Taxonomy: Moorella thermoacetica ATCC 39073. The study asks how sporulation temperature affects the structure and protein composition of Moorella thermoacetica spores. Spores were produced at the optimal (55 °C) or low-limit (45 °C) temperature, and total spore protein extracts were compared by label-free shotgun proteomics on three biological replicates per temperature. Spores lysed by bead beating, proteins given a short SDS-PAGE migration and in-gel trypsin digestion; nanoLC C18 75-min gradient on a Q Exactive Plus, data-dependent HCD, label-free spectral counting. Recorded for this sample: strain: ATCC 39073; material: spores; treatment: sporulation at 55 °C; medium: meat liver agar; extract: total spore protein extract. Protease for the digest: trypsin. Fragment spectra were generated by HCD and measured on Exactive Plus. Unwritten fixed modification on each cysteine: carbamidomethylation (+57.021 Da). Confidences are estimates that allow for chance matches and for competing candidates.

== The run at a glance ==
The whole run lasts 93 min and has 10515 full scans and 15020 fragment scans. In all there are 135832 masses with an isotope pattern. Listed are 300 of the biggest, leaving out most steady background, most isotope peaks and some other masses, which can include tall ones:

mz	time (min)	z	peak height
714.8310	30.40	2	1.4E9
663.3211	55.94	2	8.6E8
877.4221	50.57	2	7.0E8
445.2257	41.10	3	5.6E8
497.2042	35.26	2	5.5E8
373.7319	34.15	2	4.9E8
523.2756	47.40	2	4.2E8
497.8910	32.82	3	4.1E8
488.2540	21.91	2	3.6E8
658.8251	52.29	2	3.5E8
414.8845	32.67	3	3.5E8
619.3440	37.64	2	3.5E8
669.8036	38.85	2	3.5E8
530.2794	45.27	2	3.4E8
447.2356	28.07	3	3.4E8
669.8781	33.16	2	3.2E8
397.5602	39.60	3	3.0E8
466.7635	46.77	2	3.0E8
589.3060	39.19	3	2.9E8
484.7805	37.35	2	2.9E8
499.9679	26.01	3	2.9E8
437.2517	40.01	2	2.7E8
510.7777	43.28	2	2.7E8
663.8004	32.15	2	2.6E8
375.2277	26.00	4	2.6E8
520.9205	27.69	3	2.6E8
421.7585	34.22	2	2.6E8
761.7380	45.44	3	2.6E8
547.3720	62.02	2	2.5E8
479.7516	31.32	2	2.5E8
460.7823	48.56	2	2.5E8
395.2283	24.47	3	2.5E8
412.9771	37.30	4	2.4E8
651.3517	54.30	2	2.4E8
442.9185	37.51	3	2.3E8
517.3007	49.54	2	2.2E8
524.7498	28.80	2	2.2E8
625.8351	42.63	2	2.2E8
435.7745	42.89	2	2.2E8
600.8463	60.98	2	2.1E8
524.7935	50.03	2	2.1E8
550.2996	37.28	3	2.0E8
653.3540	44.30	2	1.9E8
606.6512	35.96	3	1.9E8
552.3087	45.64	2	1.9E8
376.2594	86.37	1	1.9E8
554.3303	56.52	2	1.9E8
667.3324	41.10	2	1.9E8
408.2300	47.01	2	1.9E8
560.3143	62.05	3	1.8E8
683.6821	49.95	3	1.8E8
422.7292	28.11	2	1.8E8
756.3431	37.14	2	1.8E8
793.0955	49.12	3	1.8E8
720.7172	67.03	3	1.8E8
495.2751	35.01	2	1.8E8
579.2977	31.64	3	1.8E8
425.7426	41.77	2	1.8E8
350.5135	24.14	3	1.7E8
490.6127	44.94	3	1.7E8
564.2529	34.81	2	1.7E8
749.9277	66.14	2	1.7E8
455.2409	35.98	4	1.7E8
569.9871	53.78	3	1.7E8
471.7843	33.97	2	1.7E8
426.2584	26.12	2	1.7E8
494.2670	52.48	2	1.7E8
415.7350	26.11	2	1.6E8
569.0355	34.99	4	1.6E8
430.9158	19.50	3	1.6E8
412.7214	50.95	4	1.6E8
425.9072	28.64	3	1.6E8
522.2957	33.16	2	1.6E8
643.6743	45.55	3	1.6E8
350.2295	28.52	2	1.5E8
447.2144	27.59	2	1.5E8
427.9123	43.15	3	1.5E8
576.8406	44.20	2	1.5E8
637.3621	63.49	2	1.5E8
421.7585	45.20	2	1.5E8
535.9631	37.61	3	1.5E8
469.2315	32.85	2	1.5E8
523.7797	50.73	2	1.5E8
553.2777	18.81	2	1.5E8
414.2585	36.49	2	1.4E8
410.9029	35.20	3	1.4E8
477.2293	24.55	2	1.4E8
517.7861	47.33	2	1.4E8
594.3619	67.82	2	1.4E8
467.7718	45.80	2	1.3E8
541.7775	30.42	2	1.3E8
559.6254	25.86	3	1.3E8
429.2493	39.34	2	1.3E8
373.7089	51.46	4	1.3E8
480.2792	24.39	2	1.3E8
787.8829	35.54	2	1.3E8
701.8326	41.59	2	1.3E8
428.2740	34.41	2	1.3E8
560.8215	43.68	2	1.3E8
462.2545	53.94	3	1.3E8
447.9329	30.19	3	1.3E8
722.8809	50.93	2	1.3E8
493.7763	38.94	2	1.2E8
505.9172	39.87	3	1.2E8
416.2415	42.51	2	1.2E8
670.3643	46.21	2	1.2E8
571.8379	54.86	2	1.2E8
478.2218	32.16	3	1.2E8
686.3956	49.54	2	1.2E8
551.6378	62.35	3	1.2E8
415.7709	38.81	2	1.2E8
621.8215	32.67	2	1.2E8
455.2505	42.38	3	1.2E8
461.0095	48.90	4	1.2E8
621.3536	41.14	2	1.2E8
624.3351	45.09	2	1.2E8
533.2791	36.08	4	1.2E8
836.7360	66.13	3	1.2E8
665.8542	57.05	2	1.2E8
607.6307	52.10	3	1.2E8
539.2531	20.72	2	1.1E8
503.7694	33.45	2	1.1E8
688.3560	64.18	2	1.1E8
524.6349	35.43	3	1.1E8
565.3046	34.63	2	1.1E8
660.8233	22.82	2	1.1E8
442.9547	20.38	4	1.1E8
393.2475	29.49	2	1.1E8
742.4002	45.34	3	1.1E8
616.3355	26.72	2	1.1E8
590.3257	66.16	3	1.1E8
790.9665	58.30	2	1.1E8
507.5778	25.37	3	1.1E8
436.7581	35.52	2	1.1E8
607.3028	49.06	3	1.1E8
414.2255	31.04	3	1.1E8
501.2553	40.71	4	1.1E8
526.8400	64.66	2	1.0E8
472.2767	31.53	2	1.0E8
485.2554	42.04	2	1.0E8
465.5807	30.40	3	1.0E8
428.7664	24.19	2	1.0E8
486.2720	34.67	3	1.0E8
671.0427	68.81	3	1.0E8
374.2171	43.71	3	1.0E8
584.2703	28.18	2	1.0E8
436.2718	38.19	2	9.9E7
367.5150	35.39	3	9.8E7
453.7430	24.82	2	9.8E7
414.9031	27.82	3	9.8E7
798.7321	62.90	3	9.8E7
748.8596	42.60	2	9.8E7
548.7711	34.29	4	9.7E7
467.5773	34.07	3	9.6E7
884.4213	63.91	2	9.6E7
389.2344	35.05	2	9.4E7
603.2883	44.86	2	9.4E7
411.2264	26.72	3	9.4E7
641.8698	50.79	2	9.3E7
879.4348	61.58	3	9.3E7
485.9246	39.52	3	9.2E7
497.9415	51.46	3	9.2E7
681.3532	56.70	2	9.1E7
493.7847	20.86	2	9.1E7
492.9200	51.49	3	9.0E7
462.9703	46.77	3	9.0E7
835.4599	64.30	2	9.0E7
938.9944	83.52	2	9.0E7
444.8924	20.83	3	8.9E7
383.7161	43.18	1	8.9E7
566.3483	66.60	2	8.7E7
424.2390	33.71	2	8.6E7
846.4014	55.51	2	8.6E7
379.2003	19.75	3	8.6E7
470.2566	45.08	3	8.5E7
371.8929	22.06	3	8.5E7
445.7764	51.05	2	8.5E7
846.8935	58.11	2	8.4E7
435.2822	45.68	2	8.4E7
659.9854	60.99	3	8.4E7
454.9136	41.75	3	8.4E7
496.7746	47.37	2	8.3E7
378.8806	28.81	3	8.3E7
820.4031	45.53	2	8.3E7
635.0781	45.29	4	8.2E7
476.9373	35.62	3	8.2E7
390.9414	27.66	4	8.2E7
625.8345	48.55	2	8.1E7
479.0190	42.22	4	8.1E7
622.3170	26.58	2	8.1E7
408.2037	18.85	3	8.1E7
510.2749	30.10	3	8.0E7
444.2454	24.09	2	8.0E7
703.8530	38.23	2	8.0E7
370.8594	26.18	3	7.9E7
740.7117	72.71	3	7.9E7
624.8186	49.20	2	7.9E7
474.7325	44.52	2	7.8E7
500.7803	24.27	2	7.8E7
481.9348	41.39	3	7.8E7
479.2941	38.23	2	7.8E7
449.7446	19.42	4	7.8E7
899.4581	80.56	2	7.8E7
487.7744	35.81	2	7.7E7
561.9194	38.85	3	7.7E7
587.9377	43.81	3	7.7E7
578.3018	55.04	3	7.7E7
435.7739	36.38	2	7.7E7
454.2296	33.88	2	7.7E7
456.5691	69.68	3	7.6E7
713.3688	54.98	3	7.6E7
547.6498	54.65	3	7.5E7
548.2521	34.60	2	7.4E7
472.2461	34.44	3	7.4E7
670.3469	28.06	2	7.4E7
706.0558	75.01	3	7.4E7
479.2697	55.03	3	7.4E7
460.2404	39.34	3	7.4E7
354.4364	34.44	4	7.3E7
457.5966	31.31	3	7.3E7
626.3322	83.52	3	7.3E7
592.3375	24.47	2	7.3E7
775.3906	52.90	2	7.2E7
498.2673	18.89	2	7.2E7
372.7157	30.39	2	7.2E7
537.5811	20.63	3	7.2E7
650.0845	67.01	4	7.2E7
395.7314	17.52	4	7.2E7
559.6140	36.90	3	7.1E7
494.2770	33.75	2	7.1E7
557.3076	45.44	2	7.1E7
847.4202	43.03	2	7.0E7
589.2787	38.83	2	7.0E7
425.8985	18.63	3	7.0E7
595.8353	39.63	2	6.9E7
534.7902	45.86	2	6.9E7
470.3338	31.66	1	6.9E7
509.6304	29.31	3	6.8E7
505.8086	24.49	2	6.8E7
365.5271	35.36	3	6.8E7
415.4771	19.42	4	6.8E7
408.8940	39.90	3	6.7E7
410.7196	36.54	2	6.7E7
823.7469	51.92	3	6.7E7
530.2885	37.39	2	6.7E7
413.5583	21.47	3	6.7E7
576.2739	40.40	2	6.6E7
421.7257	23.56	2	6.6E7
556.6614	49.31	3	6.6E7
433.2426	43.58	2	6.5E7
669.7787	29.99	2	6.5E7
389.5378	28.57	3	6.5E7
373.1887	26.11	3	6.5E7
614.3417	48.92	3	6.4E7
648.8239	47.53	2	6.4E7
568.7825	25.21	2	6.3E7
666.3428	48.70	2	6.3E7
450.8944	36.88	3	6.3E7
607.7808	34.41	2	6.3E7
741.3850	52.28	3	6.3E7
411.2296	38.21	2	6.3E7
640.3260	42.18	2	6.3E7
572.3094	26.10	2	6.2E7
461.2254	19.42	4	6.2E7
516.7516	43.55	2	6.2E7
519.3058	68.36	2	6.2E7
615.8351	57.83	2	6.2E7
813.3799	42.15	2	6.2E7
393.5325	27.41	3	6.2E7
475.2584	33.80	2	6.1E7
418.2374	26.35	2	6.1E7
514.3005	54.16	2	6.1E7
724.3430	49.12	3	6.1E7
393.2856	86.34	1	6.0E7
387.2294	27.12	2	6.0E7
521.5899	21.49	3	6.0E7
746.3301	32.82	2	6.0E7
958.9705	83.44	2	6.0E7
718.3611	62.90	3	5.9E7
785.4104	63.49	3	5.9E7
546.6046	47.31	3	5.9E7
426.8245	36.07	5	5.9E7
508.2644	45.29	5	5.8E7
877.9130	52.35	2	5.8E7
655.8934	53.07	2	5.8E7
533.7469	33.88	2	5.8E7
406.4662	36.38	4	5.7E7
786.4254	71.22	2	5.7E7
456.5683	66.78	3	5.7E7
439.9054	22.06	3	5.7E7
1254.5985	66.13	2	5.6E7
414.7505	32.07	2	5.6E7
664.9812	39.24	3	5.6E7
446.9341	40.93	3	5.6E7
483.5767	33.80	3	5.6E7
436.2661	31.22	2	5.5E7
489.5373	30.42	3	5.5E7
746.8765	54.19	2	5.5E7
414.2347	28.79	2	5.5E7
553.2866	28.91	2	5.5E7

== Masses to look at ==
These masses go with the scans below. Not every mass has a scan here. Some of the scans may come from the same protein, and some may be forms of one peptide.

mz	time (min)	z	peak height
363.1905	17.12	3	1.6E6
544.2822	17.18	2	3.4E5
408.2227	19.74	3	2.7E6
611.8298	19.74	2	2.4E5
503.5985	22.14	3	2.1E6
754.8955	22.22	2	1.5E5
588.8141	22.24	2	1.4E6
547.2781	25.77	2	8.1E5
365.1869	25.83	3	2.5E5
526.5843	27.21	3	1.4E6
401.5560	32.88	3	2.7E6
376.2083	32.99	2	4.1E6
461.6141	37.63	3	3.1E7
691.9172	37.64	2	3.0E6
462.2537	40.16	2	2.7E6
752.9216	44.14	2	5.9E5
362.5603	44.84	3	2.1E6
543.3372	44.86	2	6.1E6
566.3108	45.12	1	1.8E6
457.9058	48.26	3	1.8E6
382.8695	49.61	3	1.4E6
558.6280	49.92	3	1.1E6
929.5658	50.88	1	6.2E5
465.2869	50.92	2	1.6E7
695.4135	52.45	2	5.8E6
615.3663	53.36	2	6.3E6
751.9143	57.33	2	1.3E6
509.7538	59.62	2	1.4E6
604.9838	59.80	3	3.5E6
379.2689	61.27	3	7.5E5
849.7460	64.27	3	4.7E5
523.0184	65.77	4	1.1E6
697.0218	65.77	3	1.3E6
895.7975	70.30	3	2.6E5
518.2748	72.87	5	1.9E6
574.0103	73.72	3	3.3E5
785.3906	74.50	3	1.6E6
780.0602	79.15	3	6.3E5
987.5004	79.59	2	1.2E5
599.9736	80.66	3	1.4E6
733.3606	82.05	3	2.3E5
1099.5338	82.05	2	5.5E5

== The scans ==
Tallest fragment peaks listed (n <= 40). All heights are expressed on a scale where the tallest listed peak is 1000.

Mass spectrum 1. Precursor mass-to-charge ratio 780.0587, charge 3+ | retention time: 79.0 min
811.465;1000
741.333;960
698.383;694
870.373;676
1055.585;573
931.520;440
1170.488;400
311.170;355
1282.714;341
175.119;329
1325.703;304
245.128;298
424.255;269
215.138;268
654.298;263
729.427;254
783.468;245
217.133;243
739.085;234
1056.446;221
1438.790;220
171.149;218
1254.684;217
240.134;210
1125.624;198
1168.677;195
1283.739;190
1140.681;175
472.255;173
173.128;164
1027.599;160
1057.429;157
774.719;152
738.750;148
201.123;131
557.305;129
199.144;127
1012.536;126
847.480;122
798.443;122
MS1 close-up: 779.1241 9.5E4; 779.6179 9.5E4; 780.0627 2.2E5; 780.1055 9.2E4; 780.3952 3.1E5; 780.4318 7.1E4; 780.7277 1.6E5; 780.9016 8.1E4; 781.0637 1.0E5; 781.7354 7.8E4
Best match: RLLGEEIPFINWESGGFMSR
Assignment confidence: 0.90
Source protein: Septum site-determining protein MinD (Moth_0542, Q2RL17)
Matched peaks:
  811.47 b7
  741.33 y7
  698.38 b6
  870.37 y8
  1055.59 b9
  1170.49 y10
  1282.71 b11
  175.12 y1
  245.13 y2-NH3
  654.30 y6
  783.47 a7
  1056.45 y9
  1168.68 b10
  1140.68 a10
  472.26 internal-PFIN

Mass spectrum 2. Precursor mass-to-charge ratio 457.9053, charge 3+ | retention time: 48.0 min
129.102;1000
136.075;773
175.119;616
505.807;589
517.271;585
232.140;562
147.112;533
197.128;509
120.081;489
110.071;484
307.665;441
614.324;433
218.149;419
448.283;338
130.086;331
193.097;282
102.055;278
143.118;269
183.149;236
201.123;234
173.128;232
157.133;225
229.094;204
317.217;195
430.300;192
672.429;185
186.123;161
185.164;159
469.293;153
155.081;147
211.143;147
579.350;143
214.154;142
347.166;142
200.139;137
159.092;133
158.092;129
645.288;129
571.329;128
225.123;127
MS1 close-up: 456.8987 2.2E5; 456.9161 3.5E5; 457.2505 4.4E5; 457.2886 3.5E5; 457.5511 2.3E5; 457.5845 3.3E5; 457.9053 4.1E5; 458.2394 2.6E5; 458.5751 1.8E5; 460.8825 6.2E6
Best match: TGYHVSLPGLDGR
Assignment confidence: 0.99
Source protein: Radical SAM (Moth_2294, Q2RG58)
Matched peaks:
  136.08 Imm-Y
  175.12 y1
  517.27 y5
  232.14 y2
  110.07 Imm-H
  307.67 y6++
  614.32 y6
  347.17 y3
  158.09 y1-NH3

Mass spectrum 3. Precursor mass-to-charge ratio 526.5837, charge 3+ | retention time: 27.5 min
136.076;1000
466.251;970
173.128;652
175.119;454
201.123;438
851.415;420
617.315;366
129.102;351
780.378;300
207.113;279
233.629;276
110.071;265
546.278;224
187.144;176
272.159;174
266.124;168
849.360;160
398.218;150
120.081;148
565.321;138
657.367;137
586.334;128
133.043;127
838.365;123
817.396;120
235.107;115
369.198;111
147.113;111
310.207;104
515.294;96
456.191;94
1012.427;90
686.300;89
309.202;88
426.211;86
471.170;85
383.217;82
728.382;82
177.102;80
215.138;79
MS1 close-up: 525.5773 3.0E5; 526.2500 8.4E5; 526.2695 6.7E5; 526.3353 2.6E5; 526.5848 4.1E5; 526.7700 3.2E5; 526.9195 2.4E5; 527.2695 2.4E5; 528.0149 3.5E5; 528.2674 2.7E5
Best match: none found

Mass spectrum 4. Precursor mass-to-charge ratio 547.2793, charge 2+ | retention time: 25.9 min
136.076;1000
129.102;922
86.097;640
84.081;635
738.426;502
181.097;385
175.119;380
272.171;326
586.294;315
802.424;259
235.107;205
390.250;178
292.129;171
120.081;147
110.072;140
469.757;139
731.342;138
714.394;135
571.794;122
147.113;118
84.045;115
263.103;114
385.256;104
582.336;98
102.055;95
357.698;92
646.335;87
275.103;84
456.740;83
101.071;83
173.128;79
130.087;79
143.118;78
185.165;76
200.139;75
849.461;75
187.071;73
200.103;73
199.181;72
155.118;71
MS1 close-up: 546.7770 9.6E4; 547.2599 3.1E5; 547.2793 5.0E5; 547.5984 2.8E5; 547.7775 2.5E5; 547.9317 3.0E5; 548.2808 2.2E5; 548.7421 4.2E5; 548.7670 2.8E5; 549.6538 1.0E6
Best match: YQGVNM[Oxidation]PIR
Assignment confidence: 0.99
Source protein: Transcriptional regulator, CdaR family (Moth_2351, Q2RG03)
Matched peaks:
  136.08 Imm-Y
  86.10 Imm-L/I
  738.43 y7-CH4SO
  175.12 y1
  802.42 y7
  292.13 b2
  84.05 Imm-Q-NH3
  385.26 y3
  582.34 y5-CH4SO
  646.34 y5
  275.10 b2-NH3
  101.07 Imm-Q

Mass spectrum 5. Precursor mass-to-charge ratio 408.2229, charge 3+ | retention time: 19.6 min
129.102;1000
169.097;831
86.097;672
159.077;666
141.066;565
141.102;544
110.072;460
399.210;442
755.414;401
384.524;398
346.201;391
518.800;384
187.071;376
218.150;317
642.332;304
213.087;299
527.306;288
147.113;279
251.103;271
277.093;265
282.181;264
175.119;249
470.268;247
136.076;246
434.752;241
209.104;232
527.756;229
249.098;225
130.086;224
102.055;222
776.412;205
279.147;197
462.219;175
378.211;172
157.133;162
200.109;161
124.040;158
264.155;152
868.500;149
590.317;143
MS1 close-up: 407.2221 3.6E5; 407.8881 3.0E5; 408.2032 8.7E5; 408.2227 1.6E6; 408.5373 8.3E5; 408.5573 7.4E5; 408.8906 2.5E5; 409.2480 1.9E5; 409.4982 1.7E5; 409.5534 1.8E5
Best match: GEPAILDKHSR
Assignment confidence: 0.99
Source protein: Septum site-determining protein MinD (Moth_0542, Q2RL17)
Matched peaks:
  169.10 internal-PA
  86.10 Imm-L/I
  159.08 a2
  141.10 internal-PA-CO
  110.07 Imm-H
  399.21 y3
  755.41 y6
  346.20 y9+++
  518.80 y9++
  187.07 b2
  642.33 y5
  527.31 y4
  282.18 internal-PAI
  175.12 y1
  470.27 y8++
  434.75 y7++
  102.06 Imm-E
  378.21 y6++
  200.11 y3++
  264.16 y4++
  868.50 y7

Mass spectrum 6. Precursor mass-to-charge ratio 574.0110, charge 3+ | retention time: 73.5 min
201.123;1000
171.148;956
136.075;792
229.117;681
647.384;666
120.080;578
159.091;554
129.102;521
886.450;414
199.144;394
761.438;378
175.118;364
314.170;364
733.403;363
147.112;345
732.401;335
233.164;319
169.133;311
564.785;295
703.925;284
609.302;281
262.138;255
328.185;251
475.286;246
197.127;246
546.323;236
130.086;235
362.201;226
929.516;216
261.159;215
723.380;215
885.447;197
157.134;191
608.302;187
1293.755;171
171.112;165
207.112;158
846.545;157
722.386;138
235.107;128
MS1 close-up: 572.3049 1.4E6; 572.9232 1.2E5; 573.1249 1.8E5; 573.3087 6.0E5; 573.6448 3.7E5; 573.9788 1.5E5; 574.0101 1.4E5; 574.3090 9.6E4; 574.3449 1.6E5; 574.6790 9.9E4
Best match: VVDLPVLRPLVAWDK
Assignment confidence: 0.90
Source protein: Probable tRNA sulfurtransferase (thiI, Q2RM06)
Matched peaks:
  171.15 a2
  647.38 y11++
  159.09 Imm-W
  129.10 y1-H2O
  199.14 b2
  761.44 y13++
  314.17 b3
  147.11 y1
  703.93 y12++
  262.14 y2
  328.19 internal-VDL
  130.09 y1-NH3
  1293.76 y11

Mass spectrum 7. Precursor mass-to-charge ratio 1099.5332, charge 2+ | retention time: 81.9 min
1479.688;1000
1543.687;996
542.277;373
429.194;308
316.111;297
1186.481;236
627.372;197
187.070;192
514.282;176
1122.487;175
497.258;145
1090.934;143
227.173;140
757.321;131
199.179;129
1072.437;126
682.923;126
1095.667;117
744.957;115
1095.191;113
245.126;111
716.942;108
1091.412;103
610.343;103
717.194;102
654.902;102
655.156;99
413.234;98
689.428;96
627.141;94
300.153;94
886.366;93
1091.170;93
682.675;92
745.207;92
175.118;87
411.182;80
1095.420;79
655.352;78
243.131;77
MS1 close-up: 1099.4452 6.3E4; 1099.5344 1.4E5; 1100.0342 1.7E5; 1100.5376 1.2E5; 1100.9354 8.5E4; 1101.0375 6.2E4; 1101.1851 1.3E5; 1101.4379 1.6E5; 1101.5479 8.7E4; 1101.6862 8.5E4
Best match: LLGEEIPFINWESGGFM[Oxidation]SR
Assignment confidence: 0.99
Source protein: Septum site-determining protein MinD (Moth_0542, Q2RL17)
Matched peaks:
  1479.69 y13-CH4SO
  1543.69 y13
  542.28 b5
  429.19 internal-LGEE
  316.11 internal-GEE
  1186.48 y10
  514.28 a5
  1122.49 y10-CH4SO
  227.17 b2
  757.32 y7
  199.18 a2
  1072.44 y9
  245.13 y2-NH3
  413.23 b4
  300.15 internal-LGE
  886.37 y8
  175.12 y1
  655.35 b6

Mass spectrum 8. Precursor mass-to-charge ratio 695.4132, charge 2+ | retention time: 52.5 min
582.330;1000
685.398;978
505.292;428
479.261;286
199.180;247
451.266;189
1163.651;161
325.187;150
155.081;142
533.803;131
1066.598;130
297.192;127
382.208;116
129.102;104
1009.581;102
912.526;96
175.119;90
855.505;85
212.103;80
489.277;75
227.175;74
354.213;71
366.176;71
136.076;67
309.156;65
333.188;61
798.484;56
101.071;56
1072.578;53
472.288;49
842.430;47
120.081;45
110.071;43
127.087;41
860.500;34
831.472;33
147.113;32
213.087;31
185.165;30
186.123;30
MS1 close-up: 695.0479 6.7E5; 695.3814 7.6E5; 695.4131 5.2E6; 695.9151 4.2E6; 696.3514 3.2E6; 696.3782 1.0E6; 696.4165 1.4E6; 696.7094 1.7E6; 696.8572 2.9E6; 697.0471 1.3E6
Best match: IIPGPGGLPVGVTGR
Assignment confidence: 0.99
Source protein: Probable tRNA sulfurtransferase (thiI, Q2RM06)
Matched peaks:
  582.33 y13++
  685.40 y7
  505.29 y11++
  479.26 internal-PGPGGL
  199.18 a2
  1163.65 y13
  325.19 internal-PGGL
  155.08 internal-PG
  533.80 y12++
  1066.60 y12
  1009.58 y11
  912.53 y10
  175.12 y1
  855.51 y9
  212.10 internal-GPG
  489.28 y5
  227.18 b2
  366.18 internal-PGPGG
  309.16 internal-PGPG
  333.19 y3
  798.48 y8
  127.09 internal-PG-CO

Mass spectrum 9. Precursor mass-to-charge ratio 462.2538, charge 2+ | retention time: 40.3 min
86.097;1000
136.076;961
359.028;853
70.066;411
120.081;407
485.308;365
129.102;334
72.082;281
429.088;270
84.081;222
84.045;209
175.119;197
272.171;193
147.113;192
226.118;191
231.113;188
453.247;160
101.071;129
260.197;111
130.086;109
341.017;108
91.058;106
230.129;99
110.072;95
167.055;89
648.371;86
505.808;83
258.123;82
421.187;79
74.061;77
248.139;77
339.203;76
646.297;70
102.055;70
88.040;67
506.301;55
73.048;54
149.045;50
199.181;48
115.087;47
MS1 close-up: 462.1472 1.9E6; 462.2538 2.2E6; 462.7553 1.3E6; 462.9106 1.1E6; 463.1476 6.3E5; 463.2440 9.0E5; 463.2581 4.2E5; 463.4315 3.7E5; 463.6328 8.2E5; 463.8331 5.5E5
Best match: QFYPQLK
Assignment confidence: 0.99
Source protein: Transcriptional regulator, CdaR family (Moth_2351, Q2RG03)
Matched peaks:
  86.10 Imm-L/I
  136.08 Imm-Y
  70.07 Imm-P
  120.08 Imm-F
  485.31 y4
  129.10 y1-H2O
  84.08 Imm-K-NH3
  84.05 Imm-Q-NH3
  147.11 y1
  226.12 internal-PQ
  453.25 parent-H2O++
  101.07 a1
  260.20 y2
  130.09 y1-NH3
  648.37 y5
  258.12 b2-H2O
  421.19 b3-H2O
  248.14 a2
  339.20 internal-PQL
  646.30 b5-H2O

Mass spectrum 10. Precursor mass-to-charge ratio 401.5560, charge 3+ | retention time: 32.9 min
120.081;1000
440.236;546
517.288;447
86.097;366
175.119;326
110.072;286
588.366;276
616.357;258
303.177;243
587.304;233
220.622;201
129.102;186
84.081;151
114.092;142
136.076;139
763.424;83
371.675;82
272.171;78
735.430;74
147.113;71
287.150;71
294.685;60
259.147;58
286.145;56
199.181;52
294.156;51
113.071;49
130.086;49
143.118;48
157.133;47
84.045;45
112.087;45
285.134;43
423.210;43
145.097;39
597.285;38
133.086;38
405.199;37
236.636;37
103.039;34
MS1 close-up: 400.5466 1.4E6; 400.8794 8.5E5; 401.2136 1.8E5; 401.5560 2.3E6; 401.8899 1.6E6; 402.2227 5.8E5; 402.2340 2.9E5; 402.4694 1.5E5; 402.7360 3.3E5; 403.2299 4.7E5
Best match: FRVNVFHQR
Assignment confidence: 0.99
Source protein: Twitching motility protein (Moth_1553, Q2RI77)
Matched peaks:
  120.08 Imm-F
  440.24 y3
  517.29 b4
  175.12 y1
  110.07 Imm-H
  616.36 b5
  303.18 y2
  587.30 y4
  220.62 y3++
  763.42 b6
  735.43 a6
  287.15 b2-NH3
  259.15 b4++
  294.16 y4++
  84.05 Imm-Q-NH3
  112.09 Imm-R-NH3
  285.13 internal-FH
  423.21 y3-NH3

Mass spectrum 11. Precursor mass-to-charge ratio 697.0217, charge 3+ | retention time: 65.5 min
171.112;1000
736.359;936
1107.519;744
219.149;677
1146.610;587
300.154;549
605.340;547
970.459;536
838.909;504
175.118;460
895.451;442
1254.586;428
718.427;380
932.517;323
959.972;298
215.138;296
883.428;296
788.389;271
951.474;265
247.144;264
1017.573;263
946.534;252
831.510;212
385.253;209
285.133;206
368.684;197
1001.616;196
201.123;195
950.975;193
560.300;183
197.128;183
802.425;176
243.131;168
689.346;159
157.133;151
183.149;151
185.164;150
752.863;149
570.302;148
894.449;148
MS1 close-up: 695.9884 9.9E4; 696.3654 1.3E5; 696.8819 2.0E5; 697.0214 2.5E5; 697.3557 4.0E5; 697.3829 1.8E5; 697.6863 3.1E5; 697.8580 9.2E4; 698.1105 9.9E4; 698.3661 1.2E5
Best match: GLELTALHFHSFPFTSER
Assignment confidence: 0.99
Source protein: Probable tRNA sulfurtransferase (thiI, Q2RM06)
Matched peaks:
  171.11 b2
  736.36 y6
  1107.52 y9
  300.15 b3
  970.46 y8
  838.91 y14++
  175.12 y1
  895.45 y15++
  1254.59 y10
  959.97 y16++
  215.14 internal-LT
  883.43 y7
  788.39 y13++
  951.47 y16-H2O++ iso1
  285.13 internal-HF
  368.68 y6++
  950.98 y16-H2O++
  560.30 b10++
  197.13 internal-LT-H2O
  243.13 internal-LE
  752.86 y12++

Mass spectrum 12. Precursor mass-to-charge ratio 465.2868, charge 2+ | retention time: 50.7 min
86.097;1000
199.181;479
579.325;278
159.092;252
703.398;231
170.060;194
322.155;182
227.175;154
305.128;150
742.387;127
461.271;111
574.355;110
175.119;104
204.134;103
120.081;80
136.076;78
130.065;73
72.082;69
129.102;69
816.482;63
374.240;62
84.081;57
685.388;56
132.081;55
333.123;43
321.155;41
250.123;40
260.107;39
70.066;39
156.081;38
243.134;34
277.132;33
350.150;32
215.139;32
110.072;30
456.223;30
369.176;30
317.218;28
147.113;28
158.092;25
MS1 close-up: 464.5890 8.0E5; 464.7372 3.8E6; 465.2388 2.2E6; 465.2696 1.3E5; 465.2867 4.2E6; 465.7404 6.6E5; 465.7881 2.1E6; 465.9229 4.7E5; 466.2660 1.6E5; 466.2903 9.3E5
Best match: LLELSGLGK
Assignment confidence: 0.99
Source protein: Anti-sigma factor antagonist (Moth_1498, Q2RID2)
Matched peaks:
  86.10 Imm-L/I
  199.18 a2
  703.40 y7
  227.18 b2
  461.27 y5
  574.36 y6
  204.13 y2
  129.10 y1-H2O
  816.48 y8
  374.24 y4
  84.08 Imm-K-NH3
  685.39 y7-H2O
  243.13 internal-LE
  215.14 internal-LE-CO
  317.22 y3
  147.11 y1

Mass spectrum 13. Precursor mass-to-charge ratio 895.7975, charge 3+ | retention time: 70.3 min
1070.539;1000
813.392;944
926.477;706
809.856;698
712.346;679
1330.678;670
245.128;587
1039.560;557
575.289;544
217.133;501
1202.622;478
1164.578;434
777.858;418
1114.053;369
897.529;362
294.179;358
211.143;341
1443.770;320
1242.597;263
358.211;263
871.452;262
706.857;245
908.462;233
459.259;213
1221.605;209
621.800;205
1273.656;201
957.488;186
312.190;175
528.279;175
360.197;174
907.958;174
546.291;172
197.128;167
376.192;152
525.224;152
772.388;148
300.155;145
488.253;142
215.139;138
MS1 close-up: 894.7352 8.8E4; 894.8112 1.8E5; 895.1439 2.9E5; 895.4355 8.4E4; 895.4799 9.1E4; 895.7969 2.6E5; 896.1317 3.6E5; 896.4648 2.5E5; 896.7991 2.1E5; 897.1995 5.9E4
Best match: FPLTSPEVNQELGAYLLTHSQGQR
Assignment confidence: 0.75
Close rivals: PFLTSPEVNQELGAYLLTHSQGQR - 0.15
The order of two neighbouring residues is in doubt.
Source protein: Probable tRNA sulfurtransferase (thiI, Q2RM06), if the peptide is right
Matched peaks for the first candidate:
  1070.54 y19++
  813.39 y7
  926.48 y8
  712.35 y6
  1330.68 y12
  245.13 b2
  1039.56 y9
  575.29 y5
  217.13 a2
  1202.62 y10
  1164.58 y21++
  1114.05 y20++
  294.18 internal-PLT-H2O
  211.14 internal-PL
  1443.77 y13
  1242.60 b11
  358.21 b3
  871.45 b8
  908.46 y8-H2O
  459.26 b4
  1273.66 y11
  957.49 y17++
  312.19 internal-PLT
  528.28 b5-H2O
  360.20 y3
  907.96 y16++
  546.29 b5
  197.13 internal-LT-H2O
  772.39 b7
  300.16 internal-ELG
  488.25 y4
  215.14 internal-LT

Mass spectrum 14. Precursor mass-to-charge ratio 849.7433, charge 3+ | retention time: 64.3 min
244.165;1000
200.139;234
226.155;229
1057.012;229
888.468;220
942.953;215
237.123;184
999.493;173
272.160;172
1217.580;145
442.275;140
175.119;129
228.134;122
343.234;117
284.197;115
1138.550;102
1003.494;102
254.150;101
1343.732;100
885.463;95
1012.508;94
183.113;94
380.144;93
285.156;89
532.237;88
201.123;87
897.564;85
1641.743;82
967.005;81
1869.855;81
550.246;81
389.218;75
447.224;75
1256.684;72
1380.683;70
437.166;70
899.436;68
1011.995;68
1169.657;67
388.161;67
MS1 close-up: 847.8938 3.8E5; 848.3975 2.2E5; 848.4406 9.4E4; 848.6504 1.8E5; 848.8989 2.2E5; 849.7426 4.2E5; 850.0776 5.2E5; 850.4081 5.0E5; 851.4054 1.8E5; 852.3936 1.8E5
Best match: IGTYDISIRPYEDCCTLFVPK
Assignment confidence: 0.90
Source protein: Probable tRNA sulfurtransferase (thiI, Q2RM06)
Matched peaks:
  244.17 y2
  226.16 y2-H2O
  1057.01 y17++
  942.95 y15++
  999.49 y16++
  272.16 b3
  1217.58 y20++
  343.23 y3
  1138.55 y18++
  254.15 b3-H2O
  183.11 internal-IS-H2O
  380.14 internal-TYD
  532.24 b5-H2O
  201.12 internal-IS
  550.25 b5
  437.17 internal-GTYD
  899.44 y14++

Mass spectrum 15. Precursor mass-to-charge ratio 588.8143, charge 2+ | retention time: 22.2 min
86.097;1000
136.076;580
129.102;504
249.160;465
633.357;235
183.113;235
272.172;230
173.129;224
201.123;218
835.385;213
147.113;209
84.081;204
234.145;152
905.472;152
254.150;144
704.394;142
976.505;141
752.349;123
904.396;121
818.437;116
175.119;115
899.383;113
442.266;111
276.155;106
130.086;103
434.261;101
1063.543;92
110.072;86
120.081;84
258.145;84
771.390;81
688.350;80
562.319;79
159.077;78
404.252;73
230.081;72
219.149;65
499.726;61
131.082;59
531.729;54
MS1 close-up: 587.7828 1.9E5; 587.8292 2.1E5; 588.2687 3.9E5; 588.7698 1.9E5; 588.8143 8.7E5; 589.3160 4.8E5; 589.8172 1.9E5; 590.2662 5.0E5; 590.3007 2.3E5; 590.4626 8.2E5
Best match: LSASNAAQTVSK
Assignment confidence: 0.99
Source protein: Antitoxin (Moth_2334, Q2RG18)
Matched peaks:
  86.10 Imm-L/I
  129.10 y1-H2O
  633.36 y6
  183.11 b2-H2O
  173.13 a2
  201.12 b2
  147.11 y1
  84.08 Imm-K-NH3
  234.15 y2
  905.47 y9
  254.15 b3-H2O
  704.39 y7
  976.51 y10
  818.44 y8
  130.09 y1-NH3
  434.26 y4
  1063.54 y11
  562.32 y5
  159.08 internal-SA
  131.08 internal-SA-CO

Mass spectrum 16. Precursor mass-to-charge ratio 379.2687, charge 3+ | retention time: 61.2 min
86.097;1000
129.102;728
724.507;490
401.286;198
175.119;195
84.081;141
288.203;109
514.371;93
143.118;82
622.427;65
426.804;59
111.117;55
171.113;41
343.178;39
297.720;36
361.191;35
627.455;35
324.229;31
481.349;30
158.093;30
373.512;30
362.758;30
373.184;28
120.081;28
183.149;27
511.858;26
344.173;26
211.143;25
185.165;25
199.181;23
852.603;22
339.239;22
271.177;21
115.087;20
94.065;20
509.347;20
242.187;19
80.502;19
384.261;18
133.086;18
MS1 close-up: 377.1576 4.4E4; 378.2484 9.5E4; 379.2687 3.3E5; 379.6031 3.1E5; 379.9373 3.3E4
Best match: LGLKPLLLIR
Assignment confidence: 0.99
Source protein: Acetyl-CoA acetyltransferase (Moth_1260, Q2RJ15)
Matched peaks:
  86.10 Imm-L/I
  724.51 y6
  401.29 y3
  175.12 y1
  84.08 Imm-K-NH3
  288.20 y2
  514.37 y4
  143.12 a2
  622.43 b6
  426.80 y7++
  171.11 b2
  627.46 y5
  324.23 internal-PLL
  481.35 b9++
  158.09 y1-NH3
  362.76 y6++
  183.15 internal-PL-CO
  511.86 y9++
  211.14 internal-PL
  852.60 y7
  339.24 internal-LKP
  271.18 y2-NH3
  509.35 b5
  242.19 internal-LK
  384.26 y3-NH3

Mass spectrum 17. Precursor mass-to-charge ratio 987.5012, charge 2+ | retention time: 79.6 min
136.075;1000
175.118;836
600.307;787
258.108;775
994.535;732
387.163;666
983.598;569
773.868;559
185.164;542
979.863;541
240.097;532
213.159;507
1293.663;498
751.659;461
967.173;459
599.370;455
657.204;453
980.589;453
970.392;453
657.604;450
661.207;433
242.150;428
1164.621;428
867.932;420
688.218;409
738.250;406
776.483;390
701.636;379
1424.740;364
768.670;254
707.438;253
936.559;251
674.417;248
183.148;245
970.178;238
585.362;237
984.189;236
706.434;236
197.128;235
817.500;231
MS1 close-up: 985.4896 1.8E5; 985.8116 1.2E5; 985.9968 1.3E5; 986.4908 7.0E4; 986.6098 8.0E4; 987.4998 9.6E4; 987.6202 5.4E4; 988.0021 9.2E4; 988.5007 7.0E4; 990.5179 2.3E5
Best match: EQFYLETQALESFIQK
Assignment confidence: 0.60
Source protein: Transcriptional regulator, CdaR family (Moth_2351, Q2RG03), if the peptide is right
Matched peaks:
  136.08 Imm-Y
  258.11 b2
  387.16 b3-H2O
  240.10 b2-H2O
  1293.66 y11
  1164.62 y10

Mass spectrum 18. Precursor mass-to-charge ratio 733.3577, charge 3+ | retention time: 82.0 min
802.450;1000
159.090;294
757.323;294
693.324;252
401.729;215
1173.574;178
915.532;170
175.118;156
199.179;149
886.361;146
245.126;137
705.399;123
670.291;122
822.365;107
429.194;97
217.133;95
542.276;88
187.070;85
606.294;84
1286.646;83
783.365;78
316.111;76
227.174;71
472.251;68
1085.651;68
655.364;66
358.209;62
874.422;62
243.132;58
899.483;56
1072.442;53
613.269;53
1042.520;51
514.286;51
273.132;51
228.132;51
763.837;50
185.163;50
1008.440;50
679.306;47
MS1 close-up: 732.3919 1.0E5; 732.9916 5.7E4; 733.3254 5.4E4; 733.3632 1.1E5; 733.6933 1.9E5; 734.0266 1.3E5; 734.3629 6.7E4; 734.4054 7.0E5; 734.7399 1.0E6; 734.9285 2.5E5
The same neutral mass as scan 7, in a different charge state and at about the same time. The peaks in common include scan 7's b2, b5, b6, y1, y7, y8 and y9.
Best match: LLGEEIPFINWESGGFM[Oxidation]SR
Assignment confidence: 0.99
Source protein: Septum site-determining protein MinD (Moth_0542, Q2RL17)
Matched peaks:
  159.09 Imm-W
  757.32 y7
  693.32 y7-CH4SO
  175.12 y1
  199.18 a2
  886.36 y8
  245.13 y2-NH3
  670.29 y6
  822.37 y8-CH4SO
  429.19 internal-LGEE
  542.28 b5
  606.29 y6-CH4SO
  316.11 internal-GEE
  227.17 b2
  472.25 internal-PFIN
  655.36 b6
  358.21 internal-IPF
  899.48 b8
  1072.44 y9
  613.27 y5
  514.29 a5
  763.84 y13-NH3++
  1008.44 y9-CH4SO

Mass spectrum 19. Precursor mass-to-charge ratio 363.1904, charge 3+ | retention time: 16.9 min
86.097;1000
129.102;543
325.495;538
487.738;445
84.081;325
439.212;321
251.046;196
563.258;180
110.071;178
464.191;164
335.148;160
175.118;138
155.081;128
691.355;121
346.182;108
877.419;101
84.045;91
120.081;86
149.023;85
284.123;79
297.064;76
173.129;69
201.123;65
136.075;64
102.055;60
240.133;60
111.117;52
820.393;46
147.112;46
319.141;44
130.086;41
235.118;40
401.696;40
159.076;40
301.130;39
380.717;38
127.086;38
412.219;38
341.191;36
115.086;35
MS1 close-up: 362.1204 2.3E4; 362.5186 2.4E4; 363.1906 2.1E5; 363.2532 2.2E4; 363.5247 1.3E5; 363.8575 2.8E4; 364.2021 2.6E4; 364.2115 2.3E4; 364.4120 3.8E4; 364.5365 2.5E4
Best match: LPGEKVECR
Assignment confidence: 0.99
Source protein: Radical SAM (Moth_2294, Q2RG58)
Matched peaks:
  86.10 Imm-L/I
  325.50 y8+++
  487.74 y8++
  84.08 Imm-K-NH3
  439.21 y7++
  563.26 y4
  464.19 y3
  335.15 y2
  175.12 y1
  155.08 internal-PG
  691.36 y5
  346.18 y5++
  877.42 y7
  84.05 Imm-E-H2O
  284.12 internal-PGE
  102.06 Imm-E
  820.39 y6
  401.70 y6-H2O++
  127.09 internal-PG-CO
  412.22 internal-PGEK

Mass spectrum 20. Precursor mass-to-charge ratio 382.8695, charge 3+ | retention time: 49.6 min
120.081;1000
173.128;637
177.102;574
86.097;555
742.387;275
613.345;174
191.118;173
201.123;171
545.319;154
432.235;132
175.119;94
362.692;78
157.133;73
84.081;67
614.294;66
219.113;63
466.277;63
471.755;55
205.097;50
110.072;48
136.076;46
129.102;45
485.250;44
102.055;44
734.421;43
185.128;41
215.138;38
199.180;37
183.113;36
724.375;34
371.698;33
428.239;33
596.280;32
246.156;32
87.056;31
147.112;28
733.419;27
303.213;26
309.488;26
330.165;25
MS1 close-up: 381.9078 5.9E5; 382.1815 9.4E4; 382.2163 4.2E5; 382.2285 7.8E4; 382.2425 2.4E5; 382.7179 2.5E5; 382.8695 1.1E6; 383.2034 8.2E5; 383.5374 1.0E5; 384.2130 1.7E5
Best match: GFSLEFYRK
Assignment confidence: 0.99
Source protein: Radical SAM (Moth_2294, Q2RG58)
Matched peaks:
  120.08 Imm-F
  173.13 internal-SL-CO
  177.10 a2
  86.10 Imm-L/I
  742.39 y5
  613.35 y4
  201.12 internal-SL
  362.69 y5-H2O++
  84.08 Imm-K-NH3
  466.28 y3
  471.76 y7++
  205.10 b2
  136.08 Imm-Y
  129.10 y1-H2O
  102.06 Imm-E
  183.11 internal-SL-H2O
  724.38 y5-H2O
  371.70 y5++
  428.24 y6++
  596.28 internal-EFYR
  147.11 y1
  303.21 y2
  330.17 internal-SLE

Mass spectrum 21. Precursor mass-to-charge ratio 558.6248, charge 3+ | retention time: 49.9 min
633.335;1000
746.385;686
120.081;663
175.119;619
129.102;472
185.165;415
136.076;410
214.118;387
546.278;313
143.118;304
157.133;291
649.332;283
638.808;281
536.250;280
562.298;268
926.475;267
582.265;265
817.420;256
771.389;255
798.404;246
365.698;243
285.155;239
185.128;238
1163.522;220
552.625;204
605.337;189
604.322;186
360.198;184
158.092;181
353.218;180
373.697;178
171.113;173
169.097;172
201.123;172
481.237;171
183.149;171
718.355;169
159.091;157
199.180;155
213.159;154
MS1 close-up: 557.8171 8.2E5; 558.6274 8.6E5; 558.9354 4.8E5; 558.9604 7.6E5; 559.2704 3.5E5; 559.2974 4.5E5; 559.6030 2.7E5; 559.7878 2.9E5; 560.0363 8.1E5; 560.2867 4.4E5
Best match: YRLEAPPTPLETMR
Assignment confidence: 0.90
Source protein: Radical SAM (Moth_2294, Q2RG58)
Matched peaks:
  633.34 b5
  746.39 y6
  175.12 y1
  136.08 Imm-Y
  649.33 y5
  536.25 y4
  562.30 b4
  926.48 y8-H2O
  365.70 b6++
  552.63 parent-H2O+++
  605.34 a5
  158.09 y1-NH3
  373.70 y6++

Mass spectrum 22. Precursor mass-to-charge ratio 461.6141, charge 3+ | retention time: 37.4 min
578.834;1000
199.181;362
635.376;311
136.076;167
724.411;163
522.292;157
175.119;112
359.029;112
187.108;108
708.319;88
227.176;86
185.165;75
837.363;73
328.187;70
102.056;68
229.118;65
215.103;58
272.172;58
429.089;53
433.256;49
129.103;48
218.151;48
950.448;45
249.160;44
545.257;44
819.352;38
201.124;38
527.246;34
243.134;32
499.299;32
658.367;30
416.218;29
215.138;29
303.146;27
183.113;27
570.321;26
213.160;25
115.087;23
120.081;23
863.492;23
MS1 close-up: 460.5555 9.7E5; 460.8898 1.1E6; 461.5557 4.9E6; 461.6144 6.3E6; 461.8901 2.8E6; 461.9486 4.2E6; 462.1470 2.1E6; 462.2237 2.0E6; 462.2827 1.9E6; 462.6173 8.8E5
Best match: IILYRPQPQVR
Assignment confidence: 0.99
Source protein: Anti-sigma factor antagonist (Moth_1498, Q2RID2)
Matched peaks:
  578.83 y9++
  199.18 a2
  635.38 y10++
  136.08 Imm-Y
  724.41 y6
  522.29 y8++
  175.12 y1
  227.18 b2
  433.26 internal-LYR
  499.30 y4
  570.32 y9-NH3++
  863.49 y7-NH3

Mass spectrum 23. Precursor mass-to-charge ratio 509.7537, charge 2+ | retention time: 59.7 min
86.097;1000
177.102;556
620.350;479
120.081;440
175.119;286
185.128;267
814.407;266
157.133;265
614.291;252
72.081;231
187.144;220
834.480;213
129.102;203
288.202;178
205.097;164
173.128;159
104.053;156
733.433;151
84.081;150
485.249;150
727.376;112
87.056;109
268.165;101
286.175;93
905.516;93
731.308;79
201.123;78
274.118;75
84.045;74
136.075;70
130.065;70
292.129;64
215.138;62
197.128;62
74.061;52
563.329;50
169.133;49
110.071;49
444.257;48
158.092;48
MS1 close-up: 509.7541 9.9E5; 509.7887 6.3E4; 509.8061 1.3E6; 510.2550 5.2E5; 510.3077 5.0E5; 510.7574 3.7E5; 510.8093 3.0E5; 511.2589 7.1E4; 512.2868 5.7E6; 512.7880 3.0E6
Compared with scan 20, the neutral mass is about 128.09 Da lighter. The peaks in common include scan 20's b2. Shifted by that mass: scan 20's y2 to 175.12 (y1 here), y4 to 485.25 (y3 here), y5 to 614.29 (y4 here).
Best match: GFSLEFYR
Assignment confidence: 0.99
Source protein: Radical SAM (Moth_2294, Q2RG58)
Matched peaks:
  86.10 Imm-L/I
  177.10 a2
  120.08 Imm-F
  175.12 y1
  814.41 y6
  614.29 y4
  205.10 b2
  173.13 internal-SL-CO
  485.25 y3
  727.38 y5
  201.12 internal-SL
  274.12 b3-H2O
  84.05 Imm-E-H2O
  136.08 Imm-Y
  292.13 b3
  158.09 y1-NH3

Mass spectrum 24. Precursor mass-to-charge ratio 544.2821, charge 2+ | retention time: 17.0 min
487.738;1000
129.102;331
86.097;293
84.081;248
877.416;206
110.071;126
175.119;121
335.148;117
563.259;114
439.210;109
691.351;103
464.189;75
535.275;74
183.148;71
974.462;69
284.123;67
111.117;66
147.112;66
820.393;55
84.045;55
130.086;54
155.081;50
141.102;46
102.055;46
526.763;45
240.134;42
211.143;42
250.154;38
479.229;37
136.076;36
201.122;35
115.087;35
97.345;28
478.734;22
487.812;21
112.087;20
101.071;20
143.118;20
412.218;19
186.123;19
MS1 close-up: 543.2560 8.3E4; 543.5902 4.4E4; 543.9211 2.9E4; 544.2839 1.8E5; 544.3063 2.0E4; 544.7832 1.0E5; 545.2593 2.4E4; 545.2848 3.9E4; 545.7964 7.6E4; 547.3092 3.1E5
The same neutral mass as scan 19, at another charge and at about the same time. Shared peaks include scan 19's y2, y3, y4, y5, y6, y7, y7++ and y8++.
Best match: LPGEKVECR
Assignment confidence: 0.99
Source protein: Radical SAM (Moth_2294, Q2RG58)
Matched peaks:
  487.74 y8++
  86.10 Imm-L/I
  84.08 Imm-K-NH3
  877.42 y7
  175.12 y1
  335.15 y2
  563.26 y4
  439.21 y7++
  691.35 y5
  464.19 y3
  535.28 parent-H2O++
  183.15 a2
  974.46 y8
  284.12 internal-PGE
  820.39 y6
  84.05 Imm-E-H2O
  155.08 internal-PG
  102.06 Imm-E
  211.14 b2
  250.15 b3-H2O
  479.23 y8-NH3++
  478.73 y8-H2O++
  112.09 Imm-R-NH3
  412.22 internal-PGEK

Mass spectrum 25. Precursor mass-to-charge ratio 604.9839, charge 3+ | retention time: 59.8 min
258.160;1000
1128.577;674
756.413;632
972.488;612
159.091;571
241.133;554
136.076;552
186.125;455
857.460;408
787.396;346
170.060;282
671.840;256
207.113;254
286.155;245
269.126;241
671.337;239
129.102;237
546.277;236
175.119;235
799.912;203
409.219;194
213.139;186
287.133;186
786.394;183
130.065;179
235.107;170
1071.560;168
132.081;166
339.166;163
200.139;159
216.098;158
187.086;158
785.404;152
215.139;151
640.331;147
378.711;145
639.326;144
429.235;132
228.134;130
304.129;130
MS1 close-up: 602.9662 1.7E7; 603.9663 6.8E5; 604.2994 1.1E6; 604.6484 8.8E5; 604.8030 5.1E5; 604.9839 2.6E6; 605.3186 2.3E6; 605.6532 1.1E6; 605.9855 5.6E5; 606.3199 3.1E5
Best match: WVATNLGVDTPLHFSR
Assignment confidence: 0.99
Source protein: Radical SAM (Moth_2294, Q2RG58)
Matched peaks:
  258.16 a2
  1128.58 y10
  756.41 y6
  972.49 y8
  159.09 Imm-W
  857.46 y7
  207.11 internal-FS-CO
  286.16 b2
  269.13 internal-ATN-H2O
  546.28 y4
  175.12 y1
  409.22 y3
  287.13 internal-ATN
  235.11 internal-FS
  1071.56 y9
  200.14 internal-NL-CO
  216.10 internal-TN
  378.71 y6++
  429.24 y7++
  228.13 internal-NL

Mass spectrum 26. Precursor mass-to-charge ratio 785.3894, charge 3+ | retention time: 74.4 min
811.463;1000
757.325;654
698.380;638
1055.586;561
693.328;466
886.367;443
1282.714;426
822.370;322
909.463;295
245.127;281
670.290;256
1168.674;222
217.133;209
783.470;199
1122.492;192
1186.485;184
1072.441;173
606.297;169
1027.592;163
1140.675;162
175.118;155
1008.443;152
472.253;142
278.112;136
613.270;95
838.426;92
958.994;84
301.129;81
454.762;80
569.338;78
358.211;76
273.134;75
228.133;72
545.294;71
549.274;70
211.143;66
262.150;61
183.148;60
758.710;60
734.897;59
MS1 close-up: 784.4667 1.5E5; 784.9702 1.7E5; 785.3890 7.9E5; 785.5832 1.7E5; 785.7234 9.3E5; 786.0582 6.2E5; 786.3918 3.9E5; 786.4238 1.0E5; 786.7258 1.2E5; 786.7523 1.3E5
Compared with scan 1, this peptide measures about 15.99 Da heavier. The peaks in common include that scan's b6, b7, b9, b10, b11 and y1. Moved by the same mass: that scan's y6 to 670.29, y7 to 757.33, y8 to 886.37, y9 to 1072.44, y10 to 1186.49.
Best match: RLLGEEIPFINWESGGFM[Oxidation]SR
Assignment confidence: 0.99
Source protein: Septum site-determining protein MinD (Moth_0542, Q2RL17)
Matched peaks:
  811.46 b7
  757.33 y7
  698.38 b6
  1055.59 b9
  693.33 y7-CH4SO
  886.37 y8
  1282.71 b11
  822.37 y8-CH4SO
  245.13 internal-PF
  670.29 y6
  1168.67 b10
  217.13 internal-PF-CO
  783.47 a7
  1122.49 y10-CH4SO
  1186.49 y10
  1072.44 y9
  606.30 y6-CH4SO
  1027.59 a9
  1140.68 a10
  175.12 y1
  1008.44 y9-CH4SO
  472.25 internal-PFIN
  613.27 y5
  301.13 internal-NW
  454.76 b8++
  569.34 b5
  358.21 internal-IPF
  273.13 internal-NW-CO
  228.13 internal-IN
  549.27 y5-CH4SO
  211.14 internal-IP
  262.15 y2
  183.15 internal-IP-CO
  734.90 b12++

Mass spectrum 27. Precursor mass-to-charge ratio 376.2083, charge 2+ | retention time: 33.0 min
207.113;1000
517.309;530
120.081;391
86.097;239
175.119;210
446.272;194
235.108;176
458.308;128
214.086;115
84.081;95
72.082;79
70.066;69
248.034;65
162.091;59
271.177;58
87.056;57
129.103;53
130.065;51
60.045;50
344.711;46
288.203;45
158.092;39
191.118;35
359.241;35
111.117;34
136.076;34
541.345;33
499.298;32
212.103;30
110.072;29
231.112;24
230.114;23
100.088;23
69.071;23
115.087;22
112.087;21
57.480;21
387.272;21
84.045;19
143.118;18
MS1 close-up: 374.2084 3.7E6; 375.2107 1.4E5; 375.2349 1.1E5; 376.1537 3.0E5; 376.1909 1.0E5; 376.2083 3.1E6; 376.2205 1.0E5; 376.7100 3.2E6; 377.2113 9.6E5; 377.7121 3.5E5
Best match: SFASALR
Assignment confidence: 0.99
Source protein: Twitching motility protein (Moth_1553, Q2RI77)
Matched peaks:
  207.11 a2
  517.31 y5
  120.08 Imm-F
  86.10 Imm-L/I
  175.12 y1
  446.27 y4
  235.11 b2
  271.18 y2-NH3
  60.05 a1
  288.20 y2
  158.09 y1-NH3
  359.24 y3
  499.30 y5-H2O
  212.10 internal-ASA-H2O
  230.11 internal-ASA
  112.09 Imm-R-NH3

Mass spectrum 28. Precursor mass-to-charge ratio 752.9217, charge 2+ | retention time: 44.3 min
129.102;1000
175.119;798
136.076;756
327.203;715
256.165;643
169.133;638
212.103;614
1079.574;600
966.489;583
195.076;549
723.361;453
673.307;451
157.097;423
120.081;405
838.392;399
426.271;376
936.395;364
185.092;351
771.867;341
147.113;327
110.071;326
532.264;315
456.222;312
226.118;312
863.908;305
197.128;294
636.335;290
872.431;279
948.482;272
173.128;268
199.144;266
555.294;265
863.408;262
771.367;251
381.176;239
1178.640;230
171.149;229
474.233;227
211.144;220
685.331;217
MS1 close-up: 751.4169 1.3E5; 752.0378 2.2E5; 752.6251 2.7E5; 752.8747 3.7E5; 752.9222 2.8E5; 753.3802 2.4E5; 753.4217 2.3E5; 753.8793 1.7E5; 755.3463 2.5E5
Best match: AALAVLKDSPGSTFK
Assignment confidence: 0.99
Source protein: Probable tRNA sulfurtransferase (thiI, Q2RM06)
Matched peaks:
  129.10 y1-H2O
  327.20 b4
  256.17 b3
  1079.57 y10
  966.49 y9
  723.36 y7
  120.08 Imm-F
  838.39 y8
  426.27 b5
  147.11 y1
  636.34 y6
  948.48 y9-H2O
  1178.64 y11

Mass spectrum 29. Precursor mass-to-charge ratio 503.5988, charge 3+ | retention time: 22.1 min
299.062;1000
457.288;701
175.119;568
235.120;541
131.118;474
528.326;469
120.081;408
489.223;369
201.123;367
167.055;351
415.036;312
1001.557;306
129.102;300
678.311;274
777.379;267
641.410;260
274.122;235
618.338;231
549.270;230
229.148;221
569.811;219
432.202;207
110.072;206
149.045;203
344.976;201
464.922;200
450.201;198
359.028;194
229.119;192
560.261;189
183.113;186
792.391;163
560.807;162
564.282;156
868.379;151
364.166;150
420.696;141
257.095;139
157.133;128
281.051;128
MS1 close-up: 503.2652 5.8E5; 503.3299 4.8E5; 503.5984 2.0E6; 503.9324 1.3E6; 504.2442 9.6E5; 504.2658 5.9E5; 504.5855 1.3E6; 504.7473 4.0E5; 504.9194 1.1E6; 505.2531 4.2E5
Best match: LCPHTCVIAPGKR
Assignment confidence: 0.99
Source protein: Radical SAM (Moth_2294, Q2RG58)
Matched peaks:
  457.29 y4
  175.12 y1
  528.33 y5
  1001.56 y9
  641.41 y6
  274.12 b2
  618.34 y11++
  229.15 y4++
  569.81 y10++
  110.07 Imm-H
  560.81 y10-H2O++
  868.38 b7

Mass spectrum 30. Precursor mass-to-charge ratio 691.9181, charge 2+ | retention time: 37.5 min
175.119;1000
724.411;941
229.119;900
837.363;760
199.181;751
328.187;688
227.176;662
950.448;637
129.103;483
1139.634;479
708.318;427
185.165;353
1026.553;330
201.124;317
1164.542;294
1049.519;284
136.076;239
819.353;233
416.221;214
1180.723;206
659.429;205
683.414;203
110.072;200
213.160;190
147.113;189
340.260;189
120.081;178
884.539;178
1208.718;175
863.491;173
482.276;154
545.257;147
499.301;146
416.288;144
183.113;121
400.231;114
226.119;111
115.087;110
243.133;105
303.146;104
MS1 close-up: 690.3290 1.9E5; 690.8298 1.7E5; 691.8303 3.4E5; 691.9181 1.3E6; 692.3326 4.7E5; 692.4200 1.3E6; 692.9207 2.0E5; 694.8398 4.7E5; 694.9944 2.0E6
Same neutral mass as scan 22, at another charge and at about the same time. Recurring here: that scan's b2, y1, y4 and y6.
Best match: IILYRPQPQVR
Assignment confidence: 0.99
Source protein: Anti-sigma factor antagonist (Moth_1498, Q2RID2)
Matched peaks:
  175.12 y1
  724.41 y6
  199.18 a2
  227.18 b2
  1139.63 y9-NH3
  1026.55 y8-NH3
  136.08 Imm-Y
  1180.72 a10
  659.43 b5
  340.26 b3
  884.54 b7
  1208.72 b10
  863.49 y7-NH3
  482.28 y4-NH3
  499.30 y4
  226.12 internal-PQ

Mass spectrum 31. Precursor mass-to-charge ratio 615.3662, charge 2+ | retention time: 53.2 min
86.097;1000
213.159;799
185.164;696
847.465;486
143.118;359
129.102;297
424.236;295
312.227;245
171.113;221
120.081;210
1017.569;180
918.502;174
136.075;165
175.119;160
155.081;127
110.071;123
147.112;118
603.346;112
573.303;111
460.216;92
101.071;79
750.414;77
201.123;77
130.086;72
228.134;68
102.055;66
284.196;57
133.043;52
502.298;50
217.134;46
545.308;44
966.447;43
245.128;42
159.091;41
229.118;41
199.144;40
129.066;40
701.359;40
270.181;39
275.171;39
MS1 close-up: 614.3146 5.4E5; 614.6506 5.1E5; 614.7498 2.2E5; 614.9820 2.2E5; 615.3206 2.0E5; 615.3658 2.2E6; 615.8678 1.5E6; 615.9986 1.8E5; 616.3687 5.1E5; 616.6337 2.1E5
Best match: LVVAPFTNIQK
Assignment confidence: 0.99
Source protein: Probable tRNA sulfurtransferase (thiI, Q2RM06)
Matched peaks:
  86.10 Imm-L/I
  213.16 b2
  185.16 a2
  847.47 y7
  143.12 internal-VA-CO
  129.10 y1-H2O
  424.24 y7++
  312.23 b3
  171.11 internal-VA
  120.08 Imm-F
  1017.57 y9
  918.50 y8
  147.11 y1
  603.35 y5
  573.30 internal-PFTNI
  460.22 internal-PFTN
  101.07 Imm-Q
  750.41 y6
  130.09 y1-NH3
  228.13 internal-NI
  502.30 y4
  217.13 internal-PF-CO
  245.13 internal-PF
  199.14 internal-VV
  701.36 internal-PFTNIQ
  270.18 internal-VVA
  275.17 y2

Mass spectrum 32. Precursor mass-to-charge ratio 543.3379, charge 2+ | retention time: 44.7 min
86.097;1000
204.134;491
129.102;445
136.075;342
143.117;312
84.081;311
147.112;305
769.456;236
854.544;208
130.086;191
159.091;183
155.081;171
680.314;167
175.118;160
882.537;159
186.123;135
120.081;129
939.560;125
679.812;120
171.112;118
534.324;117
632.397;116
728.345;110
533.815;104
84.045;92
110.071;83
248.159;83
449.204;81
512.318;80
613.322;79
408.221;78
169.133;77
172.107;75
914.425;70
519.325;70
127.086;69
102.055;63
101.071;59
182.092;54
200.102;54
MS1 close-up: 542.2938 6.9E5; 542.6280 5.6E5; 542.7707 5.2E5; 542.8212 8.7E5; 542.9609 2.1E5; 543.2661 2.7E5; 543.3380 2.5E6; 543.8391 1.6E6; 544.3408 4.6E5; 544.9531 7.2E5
Best match: RLLELSGLGK
Assignment confidence: 0.90
Source protein: Anti-sigma factor antagonist (Moth_1498, Q2RID2)
Matched peaks:
  86.10 Imm-L/I
  204.13 y2
  129.10 y1-H2O
  84.08 Imm-K-NH3
  147.11 y1
  769.46 b7
  854.54 a8
  130.09 y1-NH3
  882.54 b8
  186.12 y2-H2O
  939.56 b9
  84.05 Imm-E-H2O
  512.32 b4
  102.06 Imm-E

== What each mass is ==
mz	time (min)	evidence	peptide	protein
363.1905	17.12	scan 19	LPGEKVECR	Radical SAM (Q2RG58)
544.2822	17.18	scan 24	LPGEKVECR	Radical SAM (Q2RG58)
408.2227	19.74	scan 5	GEPAILDKHSR	Septum site-determining protein MinD (Q2RL17)
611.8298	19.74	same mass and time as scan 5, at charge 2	GEPAILDKHSR	Septum site-determining protein MinD (Q2RL17)
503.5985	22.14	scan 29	LCPHTCVIAPGKR	Radical SAM (Q2RG58)
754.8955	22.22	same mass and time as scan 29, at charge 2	LCPHTCVIAPGKR	Radical SAM (Q2RG58)
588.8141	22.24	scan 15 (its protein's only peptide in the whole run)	LSASNAAQTVSK	Antitoxin (Q2RG18) (rests on one peptide)
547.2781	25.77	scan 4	YQGVNM[Oxidation]PIR	Transcriptional regulator, CdaR family (Q2RG03)
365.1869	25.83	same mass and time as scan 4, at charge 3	YQGVNM[Oxidation]PIR	Transcriptional regulator, CdaR family (Q2RG03)
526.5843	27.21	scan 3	unlabelled	-
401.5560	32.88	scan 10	FRVNVFHQR	Twitching motility protein (Q2RI77)
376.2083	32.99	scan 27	SFASALR	Twitching motility protein (Q2RI77)
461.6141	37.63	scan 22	IILYRPQPQVR	Anti-sigma factor antagonist (Q2RID2)
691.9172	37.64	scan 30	IILYRPQPQVR	Anti-sigma factor antagonist (Q2RID2)
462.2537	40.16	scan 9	QFYPQLK	Transcriptional regulator, CdaR family (Q2RG03)
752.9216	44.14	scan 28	AALAVLKDSPGSTFK	thiI
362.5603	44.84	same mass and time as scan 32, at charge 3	RLLELSGLGK	Anti-sigma factor antagonist (Q2RID2)
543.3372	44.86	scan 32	RLLELSGLGK	Anti-sigma factor antagonist (Q2RID2)
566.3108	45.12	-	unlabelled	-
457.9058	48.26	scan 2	TGYHVSLPGLDGR	Radical SAM (Q2RG58)
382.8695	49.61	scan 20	GFSLEFYRK	Radical SAM (Q2RG58)
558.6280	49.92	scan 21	YRLEAPPTPLETMR	Radical SAM (Q2RG58)
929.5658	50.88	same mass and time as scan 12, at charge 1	LLELSGLGK	Anti-sigma factor antagonist (Q2RID2)
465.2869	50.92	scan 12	LLELSGLGK	Anti-sigma factor antagonist (Q2RID2)
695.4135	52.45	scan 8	IIPGPGGLPVGVTGR	thiI
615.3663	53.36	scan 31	LVVAPFTNIQK	thiI
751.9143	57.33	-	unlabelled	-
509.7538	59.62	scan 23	GFSLEFYR	Radical SAM (Q2RG58)
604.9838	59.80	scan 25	WVATNLGVDTPLHFSR	Radical SAM (Q2RG58)
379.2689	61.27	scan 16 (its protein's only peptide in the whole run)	LGLKPLLLIR	Acetyl-CoA acetyltransferase (Q2RJ15) (rests on one peptide)
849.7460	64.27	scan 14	IGTYDISIRPYEDCCTLFVPK	thiI
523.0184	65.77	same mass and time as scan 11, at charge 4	GLELTALHFHSFPFTSER	thiI
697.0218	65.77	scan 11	GLELTALHFHSFPFTSER	thiI
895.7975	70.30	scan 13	FPLTSPEVNQELGAYLLTHSQGQR (uncertain)	thiI, if the peptide is right
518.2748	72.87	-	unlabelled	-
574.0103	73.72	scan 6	VVDLPVLRPLVAWDK	thiI
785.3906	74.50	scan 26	RLLGEEIPFINWESGGFM[Oxidation]SR	Septum site-determining protein MinD (Q2RL17)
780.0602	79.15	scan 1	RLLGEEIPFINWESGGFMSR	Septum site-determining protein MinD (Q2RL17)
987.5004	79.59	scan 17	EQFYLETQALESFIQK (uncertain)	Transcriptional regulator, CdaR family (Q2RG03), if the peptide is right
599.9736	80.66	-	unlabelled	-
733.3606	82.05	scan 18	LLGEEIPFINWESGGFM[Oxidation]SR	Septum site-determining protein MinD (Q2RL17)
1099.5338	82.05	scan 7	LLGEEIPFINWESGGFM[Oxidation]SR	Septum site-determining protein MinD (Q2RL17)

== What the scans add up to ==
- Scans 1, 5, 7, 18 and 26: 3 peptides of Septum site-determining protein MinD (Moth_0542, Q2RL17). These scans cover residues 215-225 and 236-255 of its 263 residues.
- Scans 2, 19, 20, 21, 23, 24, 25 and 29: 7 peptides of Radical SAM (Moth_2294, Q2RG58). These scans cover residues 13-34, 181-189, 235-250, 255-268 and 307-319 of its 332 residues.
- Scans 4 and 9: 2 peptides of Transcriptional regulator, CdaR family (Moth_2351, Q2RG03). These scans cover residues 75-83 and 276-282 of its 390 residues. Scan 17 may belong here too.
- Scans 6, 8, 11, 14, 28 and 31: 6 peptides of Probable tRNA sulfurtransferase (thiI, Q2RM06). These scans cover residues 89-103, 161-175, 197-214, 235-245, 303-317 and 327-347 of its 390 residues. Scan 13 may belong here too.
- Scans 10 and 27: 2 peptides of Twitching motility protein (Moth_1553, Q2RI77). These scans cover residues 82-90 and 185-191 of its 339 residues.
- Scans 12, 22, 30 and 32: 3 peptides of Anti-sigma factor antagonist (Moth_1498, Q2RID2). These scans cover residues 76-96 of its 113 residues.